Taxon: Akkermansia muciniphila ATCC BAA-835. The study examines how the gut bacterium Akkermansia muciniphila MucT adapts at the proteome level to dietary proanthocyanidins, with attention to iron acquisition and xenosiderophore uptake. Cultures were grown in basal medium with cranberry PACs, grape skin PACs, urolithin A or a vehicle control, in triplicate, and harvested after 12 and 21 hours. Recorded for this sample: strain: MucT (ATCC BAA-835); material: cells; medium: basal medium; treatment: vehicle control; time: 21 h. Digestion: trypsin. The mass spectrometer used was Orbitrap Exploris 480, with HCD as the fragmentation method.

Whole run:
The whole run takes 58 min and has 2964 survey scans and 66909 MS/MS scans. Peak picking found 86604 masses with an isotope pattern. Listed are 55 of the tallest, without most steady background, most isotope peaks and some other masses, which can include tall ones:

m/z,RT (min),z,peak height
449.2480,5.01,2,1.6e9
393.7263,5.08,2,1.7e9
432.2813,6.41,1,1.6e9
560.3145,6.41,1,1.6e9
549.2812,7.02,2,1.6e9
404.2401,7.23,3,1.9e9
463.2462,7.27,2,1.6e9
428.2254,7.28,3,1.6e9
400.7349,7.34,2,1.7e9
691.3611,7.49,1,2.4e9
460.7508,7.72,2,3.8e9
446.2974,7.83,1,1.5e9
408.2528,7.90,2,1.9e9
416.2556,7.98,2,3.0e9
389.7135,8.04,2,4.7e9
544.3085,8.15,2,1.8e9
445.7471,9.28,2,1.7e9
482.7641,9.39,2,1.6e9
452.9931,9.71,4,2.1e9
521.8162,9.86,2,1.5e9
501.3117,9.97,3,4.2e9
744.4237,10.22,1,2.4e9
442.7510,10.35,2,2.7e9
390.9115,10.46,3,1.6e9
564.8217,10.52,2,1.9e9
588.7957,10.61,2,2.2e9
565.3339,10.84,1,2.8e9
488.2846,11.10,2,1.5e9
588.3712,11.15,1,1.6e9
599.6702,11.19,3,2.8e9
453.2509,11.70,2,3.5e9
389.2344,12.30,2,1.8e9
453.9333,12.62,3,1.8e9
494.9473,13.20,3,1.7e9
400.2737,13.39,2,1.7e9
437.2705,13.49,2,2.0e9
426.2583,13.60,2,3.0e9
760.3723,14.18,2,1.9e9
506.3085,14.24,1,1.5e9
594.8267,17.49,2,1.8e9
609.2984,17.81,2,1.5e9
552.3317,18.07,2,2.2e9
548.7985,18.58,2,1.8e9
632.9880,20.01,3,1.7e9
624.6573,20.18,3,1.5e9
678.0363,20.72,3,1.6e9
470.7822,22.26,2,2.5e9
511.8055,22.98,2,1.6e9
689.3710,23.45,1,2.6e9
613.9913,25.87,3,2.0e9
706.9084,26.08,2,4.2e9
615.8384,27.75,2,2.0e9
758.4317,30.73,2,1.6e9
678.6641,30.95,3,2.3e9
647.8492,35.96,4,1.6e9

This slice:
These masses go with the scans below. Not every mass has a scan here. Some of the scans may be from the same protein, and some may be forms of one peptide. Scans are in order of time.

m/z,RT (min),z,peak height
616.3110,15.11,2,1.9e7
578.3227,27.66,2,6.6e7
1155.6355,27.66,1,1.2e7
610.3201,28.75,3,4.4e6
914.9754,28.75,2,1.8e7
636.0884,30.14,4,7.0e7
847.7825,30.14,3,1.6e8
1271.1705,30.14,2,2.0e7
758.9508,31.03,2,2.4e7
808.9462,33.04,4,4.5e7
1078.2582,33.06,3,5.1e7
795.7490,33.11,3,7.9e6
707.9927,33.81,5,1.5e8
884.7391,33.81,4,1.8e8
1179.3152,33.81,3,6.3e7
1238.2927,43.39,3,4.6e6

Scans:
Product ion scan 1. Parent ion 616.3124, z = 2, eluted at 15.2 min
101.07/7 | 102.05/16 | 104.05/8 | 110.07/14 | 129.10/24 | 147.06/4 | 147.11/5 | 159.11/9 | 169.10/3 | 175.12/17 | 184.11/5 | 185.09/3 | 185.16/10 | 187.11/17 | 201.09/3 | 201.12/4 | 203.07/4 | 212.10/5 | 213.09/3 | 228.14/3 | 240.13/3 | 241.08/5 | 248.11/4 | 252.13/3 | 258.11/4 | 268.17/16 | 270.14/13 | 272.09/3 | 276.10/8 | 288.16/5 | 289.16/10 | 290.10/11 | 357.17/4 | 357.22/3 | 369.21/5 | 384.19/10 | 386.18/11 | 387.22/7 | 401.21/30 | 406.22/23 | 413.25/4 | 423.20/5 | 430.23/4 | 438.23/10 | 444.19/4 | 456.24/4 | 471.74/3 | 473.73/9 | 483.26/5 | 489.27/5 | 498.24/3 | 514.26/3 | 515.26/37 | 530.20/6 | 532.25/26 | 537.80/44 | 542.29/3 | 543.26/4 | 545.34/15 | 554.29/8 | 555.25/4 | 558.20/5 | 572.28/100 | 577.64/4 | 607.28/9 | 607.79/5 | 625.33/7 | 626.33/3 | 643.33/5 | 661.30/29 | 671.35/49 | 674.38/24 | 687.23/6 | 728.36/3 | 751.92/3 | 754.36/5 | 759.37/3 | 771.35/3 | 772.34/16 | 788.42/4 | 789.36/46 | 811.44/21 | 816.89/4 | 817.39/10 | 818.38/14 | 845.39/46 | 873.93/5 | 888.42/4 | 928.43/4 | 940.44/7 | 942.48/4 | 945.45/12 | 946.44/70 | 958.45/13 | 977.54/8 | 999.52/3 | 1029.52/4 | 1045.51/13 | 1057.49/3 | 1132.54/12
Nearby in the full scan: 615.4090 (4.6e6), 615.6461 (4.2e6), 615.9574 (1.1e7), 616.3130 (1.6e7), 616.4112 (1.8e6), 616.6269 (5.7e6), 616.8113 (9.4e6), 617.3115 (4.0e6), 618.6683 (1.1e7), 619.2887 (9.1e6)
Peak labels: 175.12 (y(1)); 289.16 (y(2)); 515.26 (y(4)); 572.28 (y(5)); 671.35 (y(6)); 845.39 (y(7)); 423.20 (y(7)^2); 946.44 (y(8)); 1045.51 (y(9)); 1132.54 (y(10)); 187.11 (b(2)); 387.22 (b(4)); 498.24 (y(4)-NH3); 555.25 (y(5)-NH3); 928.43 (y(8)-H2O); 514.26 (y(9)-H2O^2); 169.10 (b(2)-H2O); 268.17 (b(3)-H2O); 369.21 (b(4)-H2O); 543.26 (b(5)-H2O); 159.11 (a(2)); 607.79 (parent-NH3^2); 270.14 (internal-SVT-H2O); 288.16 (internal-SVT); 102.05 (Imm-E)
Sequence: VSVTC[+71.0371]VGPENR (90%)

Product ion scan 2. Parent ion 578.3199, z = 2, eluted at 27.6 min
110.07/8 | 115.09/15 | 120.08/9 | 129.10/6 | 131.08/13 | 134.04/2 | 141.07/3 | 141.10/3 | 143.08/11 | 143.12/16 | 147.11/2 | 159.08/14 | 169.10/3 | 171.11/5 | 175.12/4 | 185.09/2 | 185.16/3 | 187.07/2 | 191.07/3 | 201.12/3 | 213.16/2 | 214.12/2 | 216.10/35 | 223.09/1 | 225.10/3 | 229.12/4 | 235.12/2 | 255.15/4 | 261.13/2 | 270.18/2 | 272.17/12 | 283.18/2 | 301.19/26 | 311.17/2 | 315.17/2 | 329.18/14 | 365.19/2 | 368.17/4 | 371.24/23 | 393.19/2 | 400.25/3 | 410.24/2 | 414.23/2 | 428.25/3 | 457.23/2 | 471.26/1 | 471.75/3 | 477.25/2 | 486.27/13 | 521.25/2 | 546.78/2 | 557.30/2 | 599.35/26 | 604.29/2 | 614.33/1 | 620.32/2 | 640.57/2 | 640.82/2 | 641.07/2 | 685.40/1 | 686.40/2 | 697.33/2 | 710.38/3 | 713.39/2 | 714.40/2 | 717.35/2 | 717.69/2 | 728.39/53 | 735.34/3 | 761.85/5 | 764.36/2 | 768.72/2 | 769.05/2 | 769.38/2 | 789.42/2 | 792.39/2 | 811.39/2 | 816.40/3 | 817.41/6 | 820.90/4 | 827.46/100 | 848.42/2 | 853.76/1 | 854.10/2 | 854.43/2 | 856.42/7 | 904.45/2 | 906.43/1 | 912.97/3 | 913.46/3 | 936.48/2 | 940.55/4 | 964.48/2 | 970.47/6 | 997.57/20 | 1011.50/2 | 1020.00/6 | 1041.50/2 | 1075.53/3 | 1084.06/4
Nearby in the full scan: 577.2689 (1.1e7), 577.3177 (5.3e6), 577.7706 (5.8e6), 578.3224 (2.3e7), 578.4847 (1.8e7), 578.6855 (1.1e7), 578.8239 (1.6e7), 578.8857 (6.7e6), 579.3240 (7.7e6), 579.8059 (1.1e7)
Peak labels: 175.12 (y(1)); 272.17 (y(2)); 371.24 (y(3)); 486.27 (y(4)); 599.35 (y(5)); 728.39 (y(6)); 827.46 (y(7)); 414.23 (y(7)^2); 940.55 (y(8)); 997.57 (y(9)); 159.08 (b(2)); 216.10 (b(3)); 329.18 (b(4)); 428.25 (b(5)); 557.30 (b(6)); 255.15 (y(2)-NH3); 710.38 (y(6)-H2O); 141.07 (b(2)-H2O); 311.17 (b(4)-H2O); 410.24 (b(5)-H2O); 131.08 (a(2)); 301.19 (a(4)); 400.25 (a(5)); 143.12 (internal-GI-CO); 171.11 (internal-GI); 185.16 (internal-IV-CO); 201.12 (internal-VE-CO); 213.16 (internal-IV); 229.12 (internal-VE); 270.18 (internal-GIV); 457.23 (internal-VELD)
Sequence: SAGIVELDVPR (99%)

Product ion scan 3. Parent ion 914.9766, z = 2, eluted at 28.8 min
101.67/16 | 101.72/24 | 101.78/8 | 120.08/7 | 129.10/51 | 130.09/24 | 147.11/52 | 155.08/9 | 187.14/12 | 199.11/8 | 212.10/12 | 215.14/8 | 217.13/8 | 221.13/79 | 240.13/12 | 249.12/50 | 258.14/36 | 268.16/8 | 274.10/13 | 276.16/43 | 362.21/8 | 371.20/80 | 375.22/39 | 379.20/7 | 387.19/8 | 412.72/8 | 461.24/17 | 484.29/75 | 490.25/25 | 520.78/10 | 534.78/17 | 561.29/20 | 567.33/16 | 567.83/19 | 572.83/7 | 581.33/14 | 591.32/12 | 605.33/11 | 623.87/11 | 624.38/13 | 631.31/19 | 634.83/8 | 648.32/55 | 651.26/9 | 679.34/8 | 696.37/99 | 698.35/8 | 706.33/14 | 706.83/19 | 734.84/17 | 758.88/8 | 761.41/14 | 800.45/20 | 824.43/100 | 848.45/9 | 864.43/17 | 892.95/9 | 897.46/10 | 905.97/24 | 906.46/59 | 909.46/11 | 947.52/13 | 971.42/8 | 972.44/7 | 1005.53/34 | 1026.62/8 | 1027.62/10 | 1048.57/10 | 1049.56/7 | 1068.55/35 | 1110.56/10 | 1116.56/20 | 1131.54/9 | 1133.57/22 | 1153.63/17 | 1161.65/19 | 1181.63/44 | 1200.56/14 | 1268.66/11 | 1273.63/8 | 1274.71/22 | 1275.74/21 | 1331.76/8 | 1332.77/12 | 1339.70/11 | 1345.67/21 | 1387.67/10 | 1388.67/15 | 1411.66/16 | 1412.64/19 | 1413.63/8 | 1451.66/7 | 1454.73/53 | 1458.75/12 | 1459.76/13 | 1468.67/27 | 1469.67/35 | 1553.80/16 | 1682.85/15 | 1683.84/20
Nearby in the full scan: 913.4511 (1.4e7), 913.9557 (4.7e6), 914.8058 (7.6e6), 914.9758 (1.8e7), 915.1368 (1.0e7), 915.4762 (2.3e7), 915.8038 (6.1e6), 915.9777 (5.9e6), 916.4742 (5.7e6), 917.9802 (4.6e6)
Peak labels: 147.11 (y(1)); 276.16 (y(2)); 375.22 (y(3)); 490.25 (y(4)); 561.29 (y(5)); 648.32 (y(6)); 761.41 (y(7)); 1005.53 (y(9)); 1133.57 (y(10)); 1345.67 (y(12)); 1458.75 (y(13)); 371.20 (b(3)); 484.29 (b(4)); 696.37 (b(6)); 824.43 (b(7)); 461.24 (b(8)^2); 1068.55 (b(9)); 534.78 (b(9)^2); 1181.63 (b(10)); 591.32 (b(10)^2); 1268.66 (b(11)); 634.83 (b(11)^2); 1339.70 (b(12)); 1454.73 (b(13)); 1553.80 (b(14)); 1682.85 (b(15)); 129.10 (y(1)-H2O); 130.09 (y(1)-NH3); 258.14 (y(2)-H2O); 1116.56 (y(10)-NH3); 679.34 (b(6)-NH3); 1153.63 (a(10)); 905.97 (parent-H2O^2); 906.46 (parent-NH3^2); 274.10 (internal-SAD); 387.19 (internal-ISAD); 631.31 (internal-PFISAD); 698.35 (internal-PDQPFI); 120.08 (Imm-F); 1459.76 (y(13) M+1)
Sequence: RVDIPDQPFISADVEK (99%)

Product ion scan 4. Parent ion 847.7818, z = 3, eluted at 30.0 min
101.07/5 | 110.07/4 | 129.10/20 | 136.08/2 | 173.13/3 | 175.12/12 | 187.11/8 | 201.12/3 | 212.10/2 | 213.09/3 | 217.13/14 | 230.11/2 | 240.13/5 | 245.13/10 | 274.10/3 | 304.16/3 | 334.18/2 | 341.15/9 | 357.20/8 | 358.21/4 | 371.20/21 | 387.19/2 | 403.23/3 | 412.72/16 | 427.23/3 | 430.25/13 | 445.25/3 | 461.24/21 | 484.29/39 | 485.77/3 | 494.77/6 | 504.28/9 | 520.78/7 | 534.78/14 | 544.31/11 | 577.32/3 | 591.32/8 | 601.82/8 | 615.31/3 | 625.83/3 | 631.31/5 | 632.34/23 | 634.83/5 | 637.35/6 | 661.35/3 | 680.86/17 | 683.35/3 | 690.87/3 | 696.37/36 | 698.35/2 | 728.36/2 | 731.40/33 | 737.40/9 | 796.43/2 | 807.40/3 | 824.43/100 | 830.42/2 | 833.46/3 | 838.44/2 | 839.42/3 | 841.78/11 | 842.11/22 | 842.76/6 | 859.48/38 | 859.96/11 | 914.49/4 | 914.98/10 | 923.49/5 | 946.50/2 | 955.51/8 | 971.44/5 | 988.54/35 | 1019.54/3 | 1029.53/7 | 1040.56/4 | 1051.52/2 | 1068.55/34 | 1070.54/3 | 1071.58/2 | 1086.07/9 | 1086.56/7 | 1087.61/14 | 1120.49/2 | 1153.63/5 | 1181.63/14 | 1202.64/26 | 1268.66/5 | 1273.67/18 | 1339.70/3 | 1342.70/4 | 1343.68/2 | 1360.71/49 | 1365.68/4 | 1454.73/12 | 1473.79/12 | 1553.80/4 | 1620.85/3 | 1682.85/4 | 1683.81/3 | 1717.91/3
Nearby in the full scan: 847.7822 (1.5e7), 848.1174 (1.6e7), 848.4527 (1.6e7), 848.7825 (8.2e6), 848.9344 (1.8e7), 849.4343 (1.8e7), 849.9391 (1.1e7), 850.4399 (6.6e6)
Compared with scan 3, this peptide measures about 712.38 Da heavier. The peaks in common include that scan's b(10), b(10)^2, b(11), b(11)^2, b(12), b(13), b(14) and b(15). Moved by the same mass: scan 3's y(2) to 988.54 (y(8) here), y(3) to 1087.61 (y(9) here), y(4) to 1202.64 (y(10) here), y(5) to 1273.67 (y(11) here), y(6) to 1360.71 (y(12) here).
Peak labels: 175.12 (y(1)); 304.16 (y(2)); 403.23 (y(3)); 504.28 (y(4)); 632.34 (y(5)); 731.40 (y(6)); 430.25 (y(7)^2); 988.54 (y(8)); 494.77 (y(8)^2); 1087.61 (y(9)); 544.31 (y(9)^2); 1202.64 (y(10)); 601.82 (y(10)^2); 1273.67 (y(11)); 637.35 (y(11)^2); 1360.71 (y(12)); 680.86 (y(12)^2); 1473.79 (y(13)); 737.40 (y(13)^2); 1620.85 (y(14)); 1717.91 (y(15)); 923.49 (y(16)^2); 1029.53 (y(18)^2); 1086.07 (y(19)^2); 371.20 (b(3)); 484.29 (b(4)); 696.37 (b(6)); 824.43 (b(7)); 412.72 (b(7)^2); 461.24 (b(8)^2); 1068.55 (b(9)); 534.78 (b(9)^2); 1181.63 (b(10)); 591.32 (b(10)^2); 1268.66 (b(11)); 634.83 (b(11)^2); 1339.70 (b(12)); 1454.73 (b(13)); 1553.80 (b(14)); 1682.85 (b(15)); 955.51 (b(17)^2); 1019.54 (b(18)^2); 615.31 (y(5)-NH3); 357.20 (y(6)-H2O^2); 485.77 (y(8)-H2O^2); 1342.70 (y(12)-H2O); 1343.68 (y(12)-NH3); 914.49 (y(16)-H2O^2); 914.98 (y(16)-NH3^2); 807.40 (b(7)-NH3); 1051.52 (b(9)-NH3); 625.83 (b(11)-H2O^2); 661.35 (b(12)-H2O^2); 946.50 (b(17)-H2O^2); 796.43 (a(7)); 1040.56 (a(9)); 1153.63 (a(10)); 841.78 (parent-H2O^3); 842.11 (parent-NH3^3); 173.13 (internal-IS-CO); 201.12 (internal-IS); 212.10 (internal-QT-H2O); 213.09 (internal-PD); 217.13 (internal-PF-CO); 230.11 (internal-QT); 245.13 (internal-PF); 274.10 (internal-SAD); 341.15 (internal-PDQ); 358.21 (internal-PFI); 387.19 (internal-ISAD); 445.25 (internal-PFIS); 631.31 (internal-PFISAD); 698.35 (internal-PDQPFI); 101.07 (Imm-Q)
Sequence: RVDIPDQPFISADVEKVQTVER (99%)

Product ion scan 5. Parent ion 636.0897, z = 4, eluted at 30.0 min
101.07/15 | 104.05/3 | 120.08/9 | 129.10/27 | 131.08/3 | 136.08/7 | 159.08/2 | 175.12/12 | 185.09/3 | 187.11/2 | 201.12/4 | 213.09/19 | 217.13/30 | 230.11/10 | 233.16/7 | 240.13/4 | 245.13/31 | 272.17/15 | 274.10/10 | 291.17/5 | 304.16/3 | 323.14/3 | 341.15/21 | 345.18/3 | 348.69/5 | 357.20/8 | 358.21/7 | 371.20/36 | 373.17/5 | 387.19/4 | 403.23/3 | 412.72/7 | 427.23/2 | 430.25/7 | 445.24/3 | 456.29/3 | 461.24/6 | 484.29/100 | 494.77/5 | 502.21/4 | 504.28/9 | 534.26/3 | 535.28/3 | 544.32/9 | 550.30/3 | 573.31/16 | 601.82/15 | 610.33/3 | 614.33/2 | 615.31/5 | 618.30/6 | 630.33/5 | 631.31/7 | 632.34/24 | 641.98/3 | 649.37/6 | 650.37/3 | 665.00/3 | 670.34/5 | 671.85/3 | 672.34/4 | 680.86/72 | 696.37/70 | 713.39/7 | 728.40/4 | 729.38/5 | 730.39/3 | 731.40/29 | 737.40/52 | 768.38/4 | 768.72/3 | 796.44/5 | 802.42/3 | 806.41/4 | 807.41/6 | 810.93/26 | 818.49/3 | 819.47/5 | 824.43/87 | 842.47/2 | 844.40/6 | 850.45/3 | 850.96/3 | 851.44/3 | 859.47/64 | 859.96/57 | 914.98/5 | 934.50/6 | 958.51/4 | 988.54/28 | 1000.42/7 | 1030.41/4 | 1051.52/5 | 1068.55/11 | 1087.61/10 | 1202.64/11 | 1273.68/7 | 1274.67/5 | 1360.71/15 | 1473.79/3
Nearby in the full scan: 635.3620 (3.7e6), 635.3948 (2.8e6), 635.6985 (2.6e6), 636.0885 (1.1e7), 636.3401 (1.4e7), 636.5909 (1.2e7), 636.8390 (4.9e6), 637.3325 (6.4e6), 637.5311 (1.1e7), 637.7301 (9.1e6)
Same neutral mass as scan 4, at another charge and at about the same time. Recurring here: that scan's y(9), y(10), y(10)^2, y(11), y(12), y(12)^2, y(13) and y(13)^2.
Peak labels: 175.12 (y(1)); 304.16 (y(2)); 403.23 (y(3)); 504.28 (y(4)); 632.34 (y(5)); 731.40 (y(6)); 430.25 (y(7)^2); 988.54 (y(8)); 494.77 (y(8)^2); 1087.61 (y(9)); 1202.64 (y(10)); 601.82 (y(10)^2); 1273.68 (y(11)); 1360.71 (y(12)); 680.86 (y(12)^2); 1473.79 (y(13)); 737.40 (y(13)^2); 810.93 (y(14)^2); 573.31 (y(15)^3); 371.20 (b(3)); 484.29 (b(4)); 291.17 (b(5)^2); 696.37 (b(6)); 348.69 (b(6)^2); 824.43 (b(7)); 412.72 (b(7)^2); 461.24 (b(8)^2); 1068.55 (b(9)); 614.33 (y(5)-H2O); 615.31 (y(5)-NH3); 713.39 (y(6)-H2O); 357.20 (y(6)-H2O^2); 671.85 (y(12)-H2O^2); 672.34 (y(12)-NH3^2); 728.40 (y(13)-H2O^2); 802.42 (y(14)-NH3^2); 850.45 (y(15)-H2O^2); 914.98 (y(16)-NH3^2); 120.08 (b(2)-NH3^2); 806.41 (b(7)-H2O); 807.41 (b(7)-NH3); 1051.52 (b(9)-NH3); 456.29 (a(4)); 796.44 (a(7)); 131.08 (internal-SA-CO); 159.08 (internal-SA); 185.09 (internal-PD-CO); 201.12 (internal-IS); 213.09 (internal-PD); 217.13 (internal-PF-CO); 230.11 (internal-QT); 245.13 (internal-PF); 274.10 (internal-SAD); 341.15 (internal-PDQ); 358.21 (internal-PFI); 373.17 (internal-SADV); 387.19 (internal-ISAD); 445.24 (internal-PFIS); 631.31 (internal-PFISAD); 101.07 (Imm-Q)
Sequence: RVDIPDQPFISADVEKVQTVER (99%)

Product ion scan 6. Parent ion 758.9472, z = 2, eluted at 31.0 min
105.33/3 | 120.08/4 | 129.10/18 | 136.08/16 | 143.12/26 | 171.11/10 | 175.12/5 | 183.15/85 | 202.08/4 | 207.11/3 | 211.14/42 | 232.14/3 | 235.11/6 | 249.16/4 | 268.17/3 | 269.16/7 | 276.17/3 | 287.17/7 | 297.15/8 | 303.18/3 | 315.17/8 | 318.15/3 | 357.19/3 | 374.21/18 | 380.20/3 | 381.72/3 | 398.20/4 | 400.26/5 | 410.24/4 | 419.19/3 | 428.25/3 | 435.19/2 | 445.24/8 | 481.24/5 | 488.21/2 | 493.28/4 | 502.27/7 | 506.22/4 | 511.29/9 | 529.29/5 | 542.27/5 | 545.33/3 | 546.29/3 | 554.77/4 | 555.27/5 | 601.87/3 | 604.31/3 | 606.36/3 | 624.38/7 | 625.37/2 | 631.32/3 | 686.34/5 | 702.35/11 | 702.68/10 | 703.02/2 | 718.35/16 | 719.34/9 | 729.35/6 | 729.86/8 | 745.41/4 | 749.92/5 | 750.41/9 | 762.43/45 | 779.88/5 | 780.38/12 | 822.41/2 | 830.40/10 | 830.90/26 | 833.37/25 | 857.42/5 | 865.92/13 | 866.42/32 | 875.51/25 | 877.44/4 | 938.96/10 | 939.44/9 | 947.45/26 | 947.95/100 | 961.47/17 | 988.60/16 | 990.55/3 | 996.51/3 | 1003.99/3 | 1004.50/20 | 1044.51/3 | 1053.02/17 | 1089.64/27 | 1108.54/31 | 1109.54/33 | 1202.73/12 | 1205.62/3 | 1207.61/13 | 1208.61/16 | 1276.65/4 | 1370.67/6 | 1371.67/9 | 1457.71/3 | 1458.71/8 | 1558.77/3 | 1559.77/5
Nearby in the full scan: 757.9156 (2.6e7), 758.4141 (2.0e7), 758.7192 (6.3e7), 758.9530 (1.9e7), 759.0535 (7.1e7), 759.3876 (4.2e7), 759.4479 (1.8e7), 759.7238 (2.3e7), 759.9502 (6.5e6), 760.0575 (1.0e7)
Peak labels: 175.12 (y(1)); 762.43 (y(6)); 875.51 (y(7)); 988.60 (y(8)); 1089.64 (y(9)); 545.33 (y(9)^2); 1202.73 (y(10)); 601.87 (y(10)^2); 202.08 (b(3)); 315.17 (b(4)); 428.25 (b(5)); 529.29 (b(6)); 745.41 (y(6)-NH3); 297.15 (b(4)-H2O); 410.24 (b(5)-H2O); 511.29 (b(6)-H2O); 624.38 (b(7)-H2O); 287.17 (a(4)); 400.26 (a(5)); 120.08 (Imm-F)
Sequence: GGSILTILPSKQFR (99%)
Another precursor seems to contribute: AVPIYATTSYVFKDSEQAAGR, charge 3, m/z 758.72; its peaks: 171.11 (b(2)); 232.14 (y(2)); 268.17 (b(3)); 303.18 (y(3)); 502.27 (y(5)); 631.32 (y(6)); 718.35 (y(7)); 833.37 (y(8)); 961.47 (y(9)); 1108.54 (y(10)); 1207.61 (y(11)); 1370.67 (y(12)); 1457.71 (y(13))

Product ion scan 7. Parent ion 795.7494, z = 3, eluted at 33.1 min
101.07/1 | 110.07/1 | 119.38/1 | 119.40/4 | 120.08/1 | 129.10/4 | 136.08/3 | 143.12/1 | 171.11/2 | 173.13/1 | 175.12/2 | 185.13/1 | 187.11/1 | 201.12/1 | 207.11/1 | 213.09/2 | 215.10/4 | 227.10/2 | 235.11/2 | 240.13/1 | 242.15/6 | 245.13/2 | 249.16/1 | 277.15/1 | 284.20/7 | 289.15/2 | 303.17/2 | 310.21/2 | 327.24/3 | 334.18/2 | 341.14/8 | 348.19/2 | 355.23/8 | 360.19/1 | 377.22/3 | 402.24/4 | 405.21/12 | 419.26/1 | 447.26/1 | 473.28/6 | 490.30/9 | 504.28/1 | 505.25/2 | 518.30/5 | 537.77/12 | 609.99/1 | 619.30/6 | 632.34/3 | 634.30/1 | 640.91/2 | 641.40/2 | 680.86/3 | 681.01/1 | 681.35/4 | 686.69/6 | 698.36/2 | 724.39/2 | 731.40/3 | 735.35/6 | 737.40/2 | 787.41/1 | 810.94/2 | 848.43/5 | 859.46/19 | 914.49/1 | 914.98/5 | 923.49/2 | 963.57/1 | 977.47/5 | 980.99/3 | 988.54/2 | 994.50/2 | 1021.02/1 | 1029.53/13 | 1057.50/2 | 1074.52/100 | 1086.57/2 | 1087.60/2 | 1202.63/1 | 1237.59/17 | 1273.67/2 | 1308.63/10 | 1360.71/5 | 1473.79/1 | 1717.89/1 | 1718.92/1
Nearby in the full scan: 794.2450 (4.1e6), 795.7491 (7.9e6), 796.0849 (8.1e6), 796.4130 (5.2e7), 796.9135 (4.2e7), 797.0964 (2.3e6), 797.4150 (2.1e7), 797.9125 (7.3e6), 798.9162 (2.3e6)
Against scan 4, this peptide measures about 156.10 Da lighter. The peaks in common include that scan's y(11), y(12), y(12)^2, y(13), y(13)^2, y(15), y(16)^2 and y(18)^2. Moved by the same mass: scan 4's b(3) to 215.10 (b(2) here).
Peak labels: 175.12 (y(1)); 504.28 (y(4)); 632.34 (y(5)); 731.40 (y(6)); 988.54 (y(8)); 1087.60 (y(9)); 1202.63 (y(10)); 1273.67 (y(11)); 1360.71 (y(12)); 680.86 (y(12)^2); 1473.79 (y(13)); 737.40 (y(13)^2); 810.94 (y(14)^2); 1717.89 (y(15)); 859.46 (y(15)^2); 923.49 (y(16)^2); 980.99 (y(17)^2); 1029.53 (y(18)^2); 686.69 (y(18)^3); 215.10 (b(2)); 914.49 (y(16)-H2O^2); 914.98 (y(16)-NH3^2); 1021.02 (y(18)-NH3^2); 187.11 (a(2)); 341.14 (internal-PDQ); 348.19 (internal-FIS); 101.07 (Imm-Q); 120.08 (Imm-F); 681.35 (y(12)^2 M+1)
Sequence: VDIPDQPFISADVEKVQTVER (99%)
Another precursor seems to contribute: LGIAYPEITEMQAR, charge 2, m/z 796.41; its peaks: 171.11 (b(2)); 284.20 (b(3)); 355.23 (b(4)); 505.25 (y(4)); 518.30 (b(5)); 634.30 (y(5)); 735.35 (y(6)); 848.43 (y(7)); 977.47 (y(8)); 1074.52 (y(9)); 1237.59 (y(10)); 1308.63 (y(11))

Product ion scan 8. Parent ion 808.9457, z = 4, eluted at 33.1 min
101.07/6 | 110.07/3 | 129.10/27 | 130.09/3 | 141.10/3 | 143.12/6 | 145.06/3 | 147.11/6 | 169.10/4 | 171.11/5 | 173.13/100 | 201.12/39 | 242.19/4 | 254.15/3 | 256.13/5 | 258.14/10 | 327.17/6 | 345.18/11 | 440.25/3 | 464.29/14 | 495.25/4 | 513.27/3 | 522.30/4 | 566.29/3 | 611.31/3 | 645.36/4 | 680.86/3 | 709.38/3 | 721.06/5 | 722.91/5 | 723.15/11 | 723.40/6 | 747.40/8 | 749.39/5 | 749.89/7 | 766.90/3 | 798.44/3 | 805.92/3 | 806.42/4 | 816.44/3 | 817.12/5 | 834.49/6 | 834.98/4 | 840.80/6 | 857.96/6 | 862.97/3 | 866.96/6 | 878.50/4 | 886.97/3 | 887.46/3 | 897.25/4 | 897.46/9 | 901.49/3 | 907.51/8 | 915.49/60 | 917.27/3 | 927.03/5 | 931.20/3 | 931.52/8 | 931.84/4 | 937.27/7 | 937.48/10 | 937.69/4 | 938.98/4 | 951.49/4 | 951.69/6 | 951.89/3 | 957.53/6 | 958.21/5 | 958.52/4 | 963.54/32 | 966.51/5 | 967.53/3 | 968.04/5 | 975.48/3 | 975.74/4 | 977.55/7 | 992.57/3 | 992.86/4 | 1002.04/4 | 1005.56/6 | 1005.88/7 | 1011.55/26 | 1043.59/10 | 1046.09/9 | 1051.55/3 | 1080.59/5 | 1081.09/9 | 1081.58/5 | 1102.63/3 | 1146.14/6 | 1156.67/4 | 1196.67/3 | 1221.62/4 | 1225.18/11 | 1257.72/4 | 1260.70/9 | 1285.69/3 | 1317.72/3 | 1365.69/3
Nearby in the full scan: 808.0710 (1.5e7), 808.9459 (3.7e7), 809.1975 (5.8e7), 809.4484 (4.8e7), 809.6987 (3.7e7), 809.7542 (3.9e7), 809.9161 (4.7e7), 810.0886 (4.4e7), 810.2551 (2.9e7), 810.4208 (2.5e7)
Peak labels: 147.11 (y(1)); 464.29 (y(4)); 747.40 (y(7)); 915.49 (y(9)); 1043.59 (y(10)); 522.30 (y(10)^2); 1156.67 (y(11)); 1257.72 (y(12)); 834.49 (y(16)^2); 927.03 (y(18)^2); 977.55 (y(19)^2); 1046.09 (y(20)^2); 1102.63 (y(21)^2); 1146.14 (y(22)^2); 1196.67 (y(23)^2); 1225.18 (y(24)^2); 817.12 (y(24)^3); 1260.70 (y(25)^2); 840.80 (y(25)^3); 878.50 (y(26)^3); 907.51 (y(27)^3); 963.54 (y(29)^3); 1011.55 (y(31)^3); 201.12 (b(2)); 258.14 (b(3)); 345.18 (b(4)); 513.27 (b(6)); 129.10 (y(1)-H2O); 130.09 (y(1)-NH3); 242.19 (y(2)-H2O); 327.17 (b(4)-H2O); 495.25 (b(6)-H2O); 173.13 (a(2)); 141.10 (internal-PA-CO); 143.12 (internal-GI-CO); 145.06 (internal-GS); 169.10 (internal-PA); 171.11 (internal-GI); 256.13 (internal-SPA); 440.25 (internal-PASLA); 101.07 (Imm-Q); 110.07 (Imm-H)
Sequence: TVGSPASLAGTSLHTGQPVTLTLKPAPADFGIK (99%)

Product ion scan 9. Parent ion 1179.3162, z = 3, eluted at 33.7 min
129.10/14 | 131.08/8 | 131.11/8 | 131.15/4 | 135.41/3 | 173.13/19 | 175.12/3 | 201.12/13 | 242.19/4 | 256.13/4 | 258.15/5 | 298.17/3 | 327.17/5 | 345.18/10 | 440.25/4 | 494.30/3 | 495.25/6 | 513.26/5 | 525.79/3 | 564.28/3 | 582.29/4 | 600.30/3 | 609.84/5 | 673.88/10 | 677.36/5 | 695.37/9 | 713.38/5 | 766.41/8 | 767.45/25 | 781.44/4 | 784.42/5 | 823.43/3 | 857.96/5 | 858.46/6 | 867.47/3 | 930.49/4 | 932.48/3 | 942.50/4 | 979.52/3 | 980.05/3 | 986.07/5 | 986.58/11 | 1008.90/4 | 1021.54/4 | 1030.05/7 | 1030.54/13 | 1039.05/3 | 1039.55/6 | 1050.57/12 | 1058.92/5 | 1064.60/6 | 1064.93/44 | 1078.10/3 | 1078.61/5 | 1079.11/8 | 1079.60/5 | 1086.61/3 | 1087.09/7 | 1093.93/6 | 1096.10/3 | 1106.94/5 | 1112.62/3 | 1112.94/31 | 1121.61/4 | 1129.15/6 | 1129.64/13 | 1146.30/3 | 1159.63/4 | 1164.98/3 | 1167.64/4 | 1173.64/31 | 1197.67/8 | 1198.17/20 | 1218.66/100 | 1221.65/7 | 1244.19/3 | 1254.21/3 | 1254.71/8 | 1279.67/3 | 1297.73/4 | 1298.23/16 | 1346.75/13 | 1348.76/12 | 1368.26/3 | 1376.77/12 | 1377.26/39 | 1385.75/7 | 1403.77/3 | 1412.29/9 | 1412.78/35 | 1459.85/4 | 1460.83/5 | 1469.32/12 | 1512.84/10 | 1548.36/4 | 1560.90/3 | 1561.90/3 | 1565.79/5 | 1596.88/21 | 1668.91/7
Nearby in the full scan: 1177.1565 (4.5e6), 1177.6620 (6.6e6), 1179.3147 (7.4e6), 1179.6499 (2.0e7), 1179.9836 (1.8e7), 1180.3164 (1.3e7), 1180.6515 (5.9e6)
Relative to scan 8, this peptide measures about 303.17 Da heavier. Recurring here: scan 8's b(2), b(3), b(4) and b(6). Moved by the same mass, divided by the ion's charge: that scan's y(4) to 767.45 (y(6) here), y(7) to 1050.57 (y(9) here), y(9) to 1218.66 (y(11) here), y(10) to 1346.75 (y(12) here), y(10)^2 to 673.88 (y(12)^2 here).
Peak labels: 175.12 (y(1)); 767.45 (y(6)); 1050.57 (y(9)); 525.79 (y(9)^2); 1121.61 (y(10)); 1218.66 (y(11)); 609.84 (y(11)^2); 1346.75 (y(12)); 673.88 (y(12)^2); 1459.85 (y(13)); 1560.90 (y(14)); 986.07 (y(18)^2); 1078.61 (y(20)^2); 1129.15 (y(21)^2); 1197.67 (y(22)^2); 1254.21 (y(23)^2); 1297.73 (y(24)^2); 1376.77 (y(26)^2); 1412.29 (y(27)^2); 1112.62 (y(33)^3); 201.12 (b(2)); 258.15 (b(3)); 345.18 (b(4)); 513.26 (b(6)); 600.30 (b(7)); 713.38 (b(8)); 784.42 (b(9)); 1279.67 (b(14)); 1565.79 (b(17)); 1039.05 (b(22)^2); 1159.63 (b(24)^2); 1368.26 (y(26)-NH3^2); 1403.77 (y(27)-NH3^2); 327.17 (b(4)-H2O); 495.25 (b(6)-H2O); 582.29 (b(7)-H2O); 695.37 (b(8)-H2O); 766.41 (b(9)-H2O); 823.43 (b(10)-H2O); 979.52 (b(21)-H2O^2); 1030.05 (b(22)-H2O^2); 1030.54 (b(22)-NH3^2); 1087.09 (b(23)-NH3^2); 173.13 (a(2)); 1173.64 (parent-NH3^3); 242.19 (internal-LK); 256.13 (internal-SPA); 298.17 (internal-PVT); 440.25 (internal-PASLA); 986.58 (y(18)^2 M+1); 1039.55 (b(22)^2 M+1); 1079.11 (y(20)^2 M+1); 1129.64 (y(21)^2 M+1); 1198.17 (y(22)^2 M+1); 1254.71 (y(23)^2 M+1); 1561.90 (y(14) M+1)
Sequence: TVGSPASLAGTSLHTGQPVTLTLKPAPADFGIKFR (99%)

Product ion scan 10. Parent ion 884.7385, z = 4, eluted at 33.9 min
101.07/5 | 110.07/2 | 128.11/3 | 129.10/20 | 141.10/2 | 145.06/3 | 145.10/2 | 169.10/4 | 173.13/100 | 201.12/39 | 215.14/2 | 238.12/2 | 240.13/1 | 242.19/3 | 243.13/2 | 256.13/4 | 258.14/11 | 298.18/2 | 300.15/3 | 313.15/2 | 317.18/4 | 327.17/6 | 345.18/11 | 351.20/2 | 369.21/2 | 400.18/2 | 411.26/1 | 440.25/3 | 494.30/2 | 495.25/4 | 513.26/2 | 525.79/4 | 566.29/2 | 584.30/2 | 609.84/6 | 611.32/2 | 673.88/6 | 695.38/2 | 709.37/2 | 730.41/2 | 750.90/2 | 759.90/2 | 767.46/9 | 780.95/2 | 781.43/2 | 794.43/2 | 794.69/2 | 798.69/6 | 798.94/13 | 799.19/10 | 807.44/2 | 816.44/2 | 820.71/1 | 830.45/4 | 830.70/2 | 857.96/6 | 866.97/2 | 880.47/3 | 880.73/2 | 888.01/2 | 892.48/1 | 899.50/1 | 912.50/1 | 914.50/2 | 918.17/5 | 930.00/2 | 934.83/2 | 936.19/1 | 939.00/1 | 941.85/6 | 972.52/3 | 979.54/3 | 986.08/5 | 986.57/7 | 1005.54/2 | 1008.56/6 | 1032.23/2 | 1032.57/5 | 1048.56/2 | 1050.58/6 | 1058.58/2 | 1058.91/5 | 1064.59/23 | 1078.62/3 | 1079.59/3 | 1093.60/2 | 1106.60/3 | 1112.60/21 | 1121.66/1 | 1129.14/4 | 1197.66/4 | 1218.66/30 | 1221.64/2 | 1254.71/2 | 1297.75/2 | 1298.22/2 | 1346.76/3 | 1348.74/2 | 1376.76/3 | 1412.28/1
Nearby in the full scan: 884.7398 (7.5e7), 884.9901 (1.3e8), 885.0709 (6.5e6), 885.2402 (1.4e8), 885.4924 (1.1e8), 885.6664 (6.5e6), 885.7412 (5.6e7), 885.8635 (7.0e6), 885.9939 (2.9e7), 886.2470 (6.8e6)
Same neutral mass as scan 9, in a different charge state and at about the same time. The peaks in common include that scan's y(12)^2, y(18)^2, y(20)^2, y(21)^2, y(22)^2, y(26)^2, y(27)^2 and y(33)^3.
Peak labels: 767.46 (y(6)); 1050.58 (y(9)); 525.79 (y(9)^2); 1218.66 (y(11)); 609.84 (y(11)^2); 1346.76 (y(12)); 673.88 (y(12)^2); 730.41 (y(13)^2); 780.95 (y(14)^2); 888.01 (y(16)^2); 986.08 (y(18)^2); 1078.62 (y(20)^2); 1129.14 (y(21)^2); 1197.66 (y(22)^2); 1376.76 (y(26)^2); 918.17 (y(26)^3); 1412.28 (y(27)^2); 941.85 (y(27)^3); 979.54 (y(28)^3); 1008.56 (y(29)^3); 1032.23 (y(30)^3); 1064.59 (y(31)^3); 1093.60 (y(32)^3); 1112.60 (y(33)^3); 201.12 (b(2)); 258.14 (b(3)); 345.18 (b(4)); 513.26 (b(6)); 1032.57 (y(9)-H2O); 240.13 (b(3)-H2O); 327.17 (b(4)-H2O); 495.25 (b(6)-H2O); 695.38 (b(8)-H2O); 173.13 (a(2)); 317.18 (a(4)); 880.47 (parent-NH3^4); 141.10 (internal-PA-CO); 145.06 (internal-GS); 169.10 (internal-PA); 215.14 (internal-TL); 238.12 (internal-SPA-H2O); 242.19 (internal-LK); 256.13 (internal-SPA); 298.18 (internal-PVT); 313.15 (internal-GSPA); 369.21 (internal-PASL); 411.26 (internal-PVTL); 440.25 (internal-PASLA); 101.07 (Imm-Q); 110.07 (Imm-H); 880.73 (parent-NH3^4 M+1); 986.57 (y(18)^2 M+1)
Sequence: TVGSPASLAGTSLHTGQPVTLTLKPAPADFGIKFR (99%)

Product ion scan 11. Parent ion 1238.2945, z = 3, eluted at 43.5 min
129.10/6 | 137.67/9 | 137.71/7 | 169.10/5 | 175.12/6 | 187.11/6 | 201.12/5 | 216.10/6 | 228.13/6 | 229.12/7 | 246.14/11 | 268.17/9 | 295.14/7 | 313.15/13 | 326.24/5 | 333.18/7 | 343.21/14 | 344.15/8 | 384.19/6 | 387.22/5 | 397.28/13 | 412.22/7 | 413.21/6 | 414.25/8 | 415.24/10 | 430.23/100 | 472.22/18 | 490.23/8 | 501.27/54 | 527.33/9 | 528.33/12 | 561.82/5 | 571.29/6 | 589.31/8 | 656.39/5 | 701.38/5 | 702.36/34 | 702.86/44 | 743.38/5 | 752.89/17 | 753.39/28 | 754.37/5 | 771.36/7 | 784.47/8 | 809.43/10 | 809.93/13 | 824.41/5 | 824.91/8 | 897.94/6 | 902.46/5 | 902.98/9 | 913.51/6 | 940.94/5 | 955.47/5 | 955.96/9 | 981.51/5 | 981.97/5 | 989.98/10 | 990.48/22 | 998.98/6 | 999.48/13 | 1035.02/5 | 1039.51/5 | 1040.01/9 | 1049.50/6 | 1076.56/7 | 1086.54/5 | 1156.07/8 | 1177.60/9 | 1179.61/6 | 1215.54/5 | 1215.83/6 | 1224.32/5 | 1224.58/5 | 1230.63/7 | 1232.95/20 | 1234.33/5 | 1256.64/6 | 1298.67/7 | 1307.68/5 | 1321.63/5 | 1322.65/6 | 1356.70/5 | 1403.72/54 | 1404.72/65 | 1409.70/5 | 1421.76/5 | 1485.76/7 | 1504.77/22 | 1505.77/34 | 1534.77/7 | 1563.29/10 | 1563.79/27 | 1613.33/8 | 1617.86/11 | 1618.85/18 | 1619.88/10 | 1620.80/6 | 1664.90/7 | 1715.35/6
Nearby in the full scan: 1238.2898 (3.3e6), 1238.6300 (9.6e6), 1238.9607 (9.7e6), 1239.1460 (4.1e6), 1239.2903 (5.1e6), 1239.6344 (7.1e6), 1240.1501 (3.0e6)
Compared with scan 1, the neutral mass is about 2481.25 Da heavier. Shared peaks include scan 1's b(2), b(4) and y(1).
Peak labels: 175.12 (y(1)); 343.21 (y(3)); 414.25 (y(4)); 527.33 (y(5)); 656.39 (y(6)); 784.47 (y(7)); 913.51 (y(8)); 1076.56 (y(9)); 1177.60 (y(10)); 1403.72 (y(12)); 702.36 (y(12)^2); 1504.77 (y(13)); 752.89 (y(13)^2); 1617.86 (y(14)); 809.43 (y(14)^2); 902.46 (y(16)^2); 1485.76 (y(25)^2); 187.11 (b(2)); 387.22 (b(4)); 490.23 (b(5)); 589.31 (b(6)); 743.38 (b(8)); 1356.70 (b(13)); 824.41 (b(15)^2); 897.94 (b(16)^2); 955.47 (b(17)^2); 998.98 (b(18)^2); 169.10 (b(2)-H2O); 268.17 (b(3)-H2O); 472.22 (b(5)-H2O); 571.29 (b(6)-H2O); 989.98 (b(18)-H2O^2); 990.48 (b(18)-NH3^2); 1039.51 (b(19)-H2O^2); 1040.01 (b(19)-NH3^2); 702.86 (y(12)^2 M+1); 753.39 (y(13)^2 M+1); 809.93 (y(14)^2 M+1); 824.91 (b(15)^2 M+1); 955.96 (b(17)^2 M+1); 999.48 (b(18)^2 M+1); 1404.72 (y(12) M+1); 1505.77 (y(13) M+1)
Sequence: VSVTCVGPENRITQYFDSVITPETYEKELAPAR (99%)

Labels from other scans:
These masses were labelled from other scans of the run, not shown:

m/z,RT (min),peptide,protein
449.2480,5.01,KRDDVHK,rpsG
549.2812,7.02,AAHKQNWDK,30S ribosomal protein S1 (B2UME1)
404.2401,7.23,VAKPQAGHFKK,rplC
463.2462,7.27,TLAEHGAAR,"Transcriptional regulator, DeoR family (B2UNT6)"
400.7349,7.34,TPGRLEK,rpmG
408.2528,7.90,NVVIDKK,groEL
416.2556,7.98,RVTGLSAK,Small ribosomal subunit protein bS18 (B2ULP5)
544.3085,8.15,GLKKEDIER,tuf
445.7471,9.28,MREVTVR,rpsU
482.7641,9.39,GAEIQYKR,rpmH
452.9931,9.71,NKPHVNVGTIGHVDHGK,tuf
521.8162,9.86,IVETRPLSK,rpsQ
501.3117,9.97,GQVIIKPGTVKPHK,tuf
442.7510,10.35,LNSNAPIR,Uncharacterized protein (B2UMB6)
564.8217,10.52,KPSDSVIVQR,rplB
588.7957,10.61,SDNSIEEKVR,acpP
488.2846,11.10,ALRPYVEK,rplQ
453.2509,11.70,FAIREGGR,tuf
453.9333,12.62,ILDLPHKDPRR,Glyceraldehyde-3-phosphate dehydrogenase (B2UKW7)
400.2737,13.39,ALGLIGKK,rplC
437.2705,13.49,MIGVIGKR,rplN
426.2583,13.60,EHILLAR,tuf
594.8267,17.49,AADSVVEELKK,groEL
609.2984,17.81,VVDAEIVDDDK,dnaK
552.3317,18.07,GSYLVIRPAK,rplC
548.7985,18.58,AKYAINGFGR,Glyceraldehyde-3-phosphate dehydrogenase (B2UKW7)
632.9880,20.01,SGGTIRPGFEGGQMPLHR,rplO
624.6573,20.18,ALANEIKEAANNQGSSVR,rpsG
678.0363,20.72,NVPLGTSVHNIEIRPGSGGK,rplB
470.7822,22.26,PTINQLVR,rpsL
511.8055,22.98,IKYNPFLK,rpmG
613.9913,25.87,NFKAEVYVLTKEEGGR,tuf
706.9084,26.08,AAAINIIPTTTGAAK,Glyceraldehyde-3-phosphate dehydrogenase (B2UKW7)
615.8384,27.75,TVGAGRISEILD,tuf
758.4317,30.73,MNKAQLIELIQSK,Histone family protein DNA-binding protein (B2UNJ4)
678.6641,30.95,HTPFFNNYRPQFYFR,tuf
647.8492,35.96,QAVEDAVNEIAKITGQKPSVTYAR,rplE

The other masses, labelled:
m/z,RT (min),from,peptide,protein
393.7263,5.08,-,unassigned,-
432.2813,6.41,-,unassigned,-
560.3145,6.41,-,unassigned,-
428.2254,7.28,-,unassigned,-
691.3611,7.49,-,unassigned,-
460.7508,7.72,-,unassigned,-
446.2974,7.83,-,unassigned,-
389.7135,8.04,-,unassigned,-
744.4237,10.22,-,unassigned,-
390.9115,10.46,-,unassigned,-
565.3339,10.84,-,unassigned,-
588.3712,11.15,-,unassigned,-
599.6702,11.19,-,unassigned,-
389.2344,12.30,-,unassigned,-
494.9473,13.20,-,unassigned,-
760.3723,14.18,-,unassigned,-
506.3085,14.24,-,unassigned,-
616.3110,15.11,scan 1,VSVTC[+71.0371]VGPENR,lpxC
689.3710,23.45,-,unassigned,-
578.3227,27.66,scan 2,SAGIVELDVPR,lpxC
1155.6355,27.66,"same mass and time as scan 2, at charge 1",SAGIVELDVPR,lpxC
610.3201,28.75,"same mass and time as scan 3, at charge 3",RVDIPDQPFISADVEK,lpxC
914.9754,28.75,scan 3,RVDIPDQPFISADVEK,lpxC
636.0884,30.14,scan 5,RVDIPDQPFISADVEKVQTVER,lpxC
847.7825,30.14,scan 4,RVDIPDQPFISADVEKVQTVER,lpxC
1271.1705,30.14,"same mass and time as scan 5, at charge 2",RVDIPDQPFISADVEKVQTVER,lpxC
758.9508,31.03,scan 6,GGSILTILPSKQFR,lpxC
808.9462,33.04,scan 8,TVGSPASLAGTSLHTGQPVTLTLKPAPADFGIK,lpxC
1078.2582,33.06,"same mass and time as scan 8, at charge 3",TVGSPASLAGTSLHTGQPVTLTLKPAPADFGIK,lpxC
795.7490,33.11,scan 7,VDIPDQPFISADVEKVQTVER,lpxC
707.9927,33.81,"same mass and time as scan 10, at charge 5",TVGSPASLAGTSLHTGQPVTLTLKPAPADFGIKFR,lpxC
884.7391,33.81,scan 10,TVGSPASLAGTSLHTGQPVTLTLKPAPADFGIKFR,lpxC
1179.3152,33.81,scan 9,TVGSPASLAGTSLHTGQPVTLTLKPAPADFGIKFR,lpxC
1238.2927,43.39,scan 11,VSVTCVGPENRITQYFDSVITPETYEKELAPAR,lpxC

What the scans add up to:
- Scans 1, 2, 3, 4, 5, 6, 7, 8, 9, 10 and 11: 9 peptides of Multifunctional fusion protein (lpxC, B2UNL5). These scans cover residues 8-64, 118-128 and 143-189 of its 438 residues.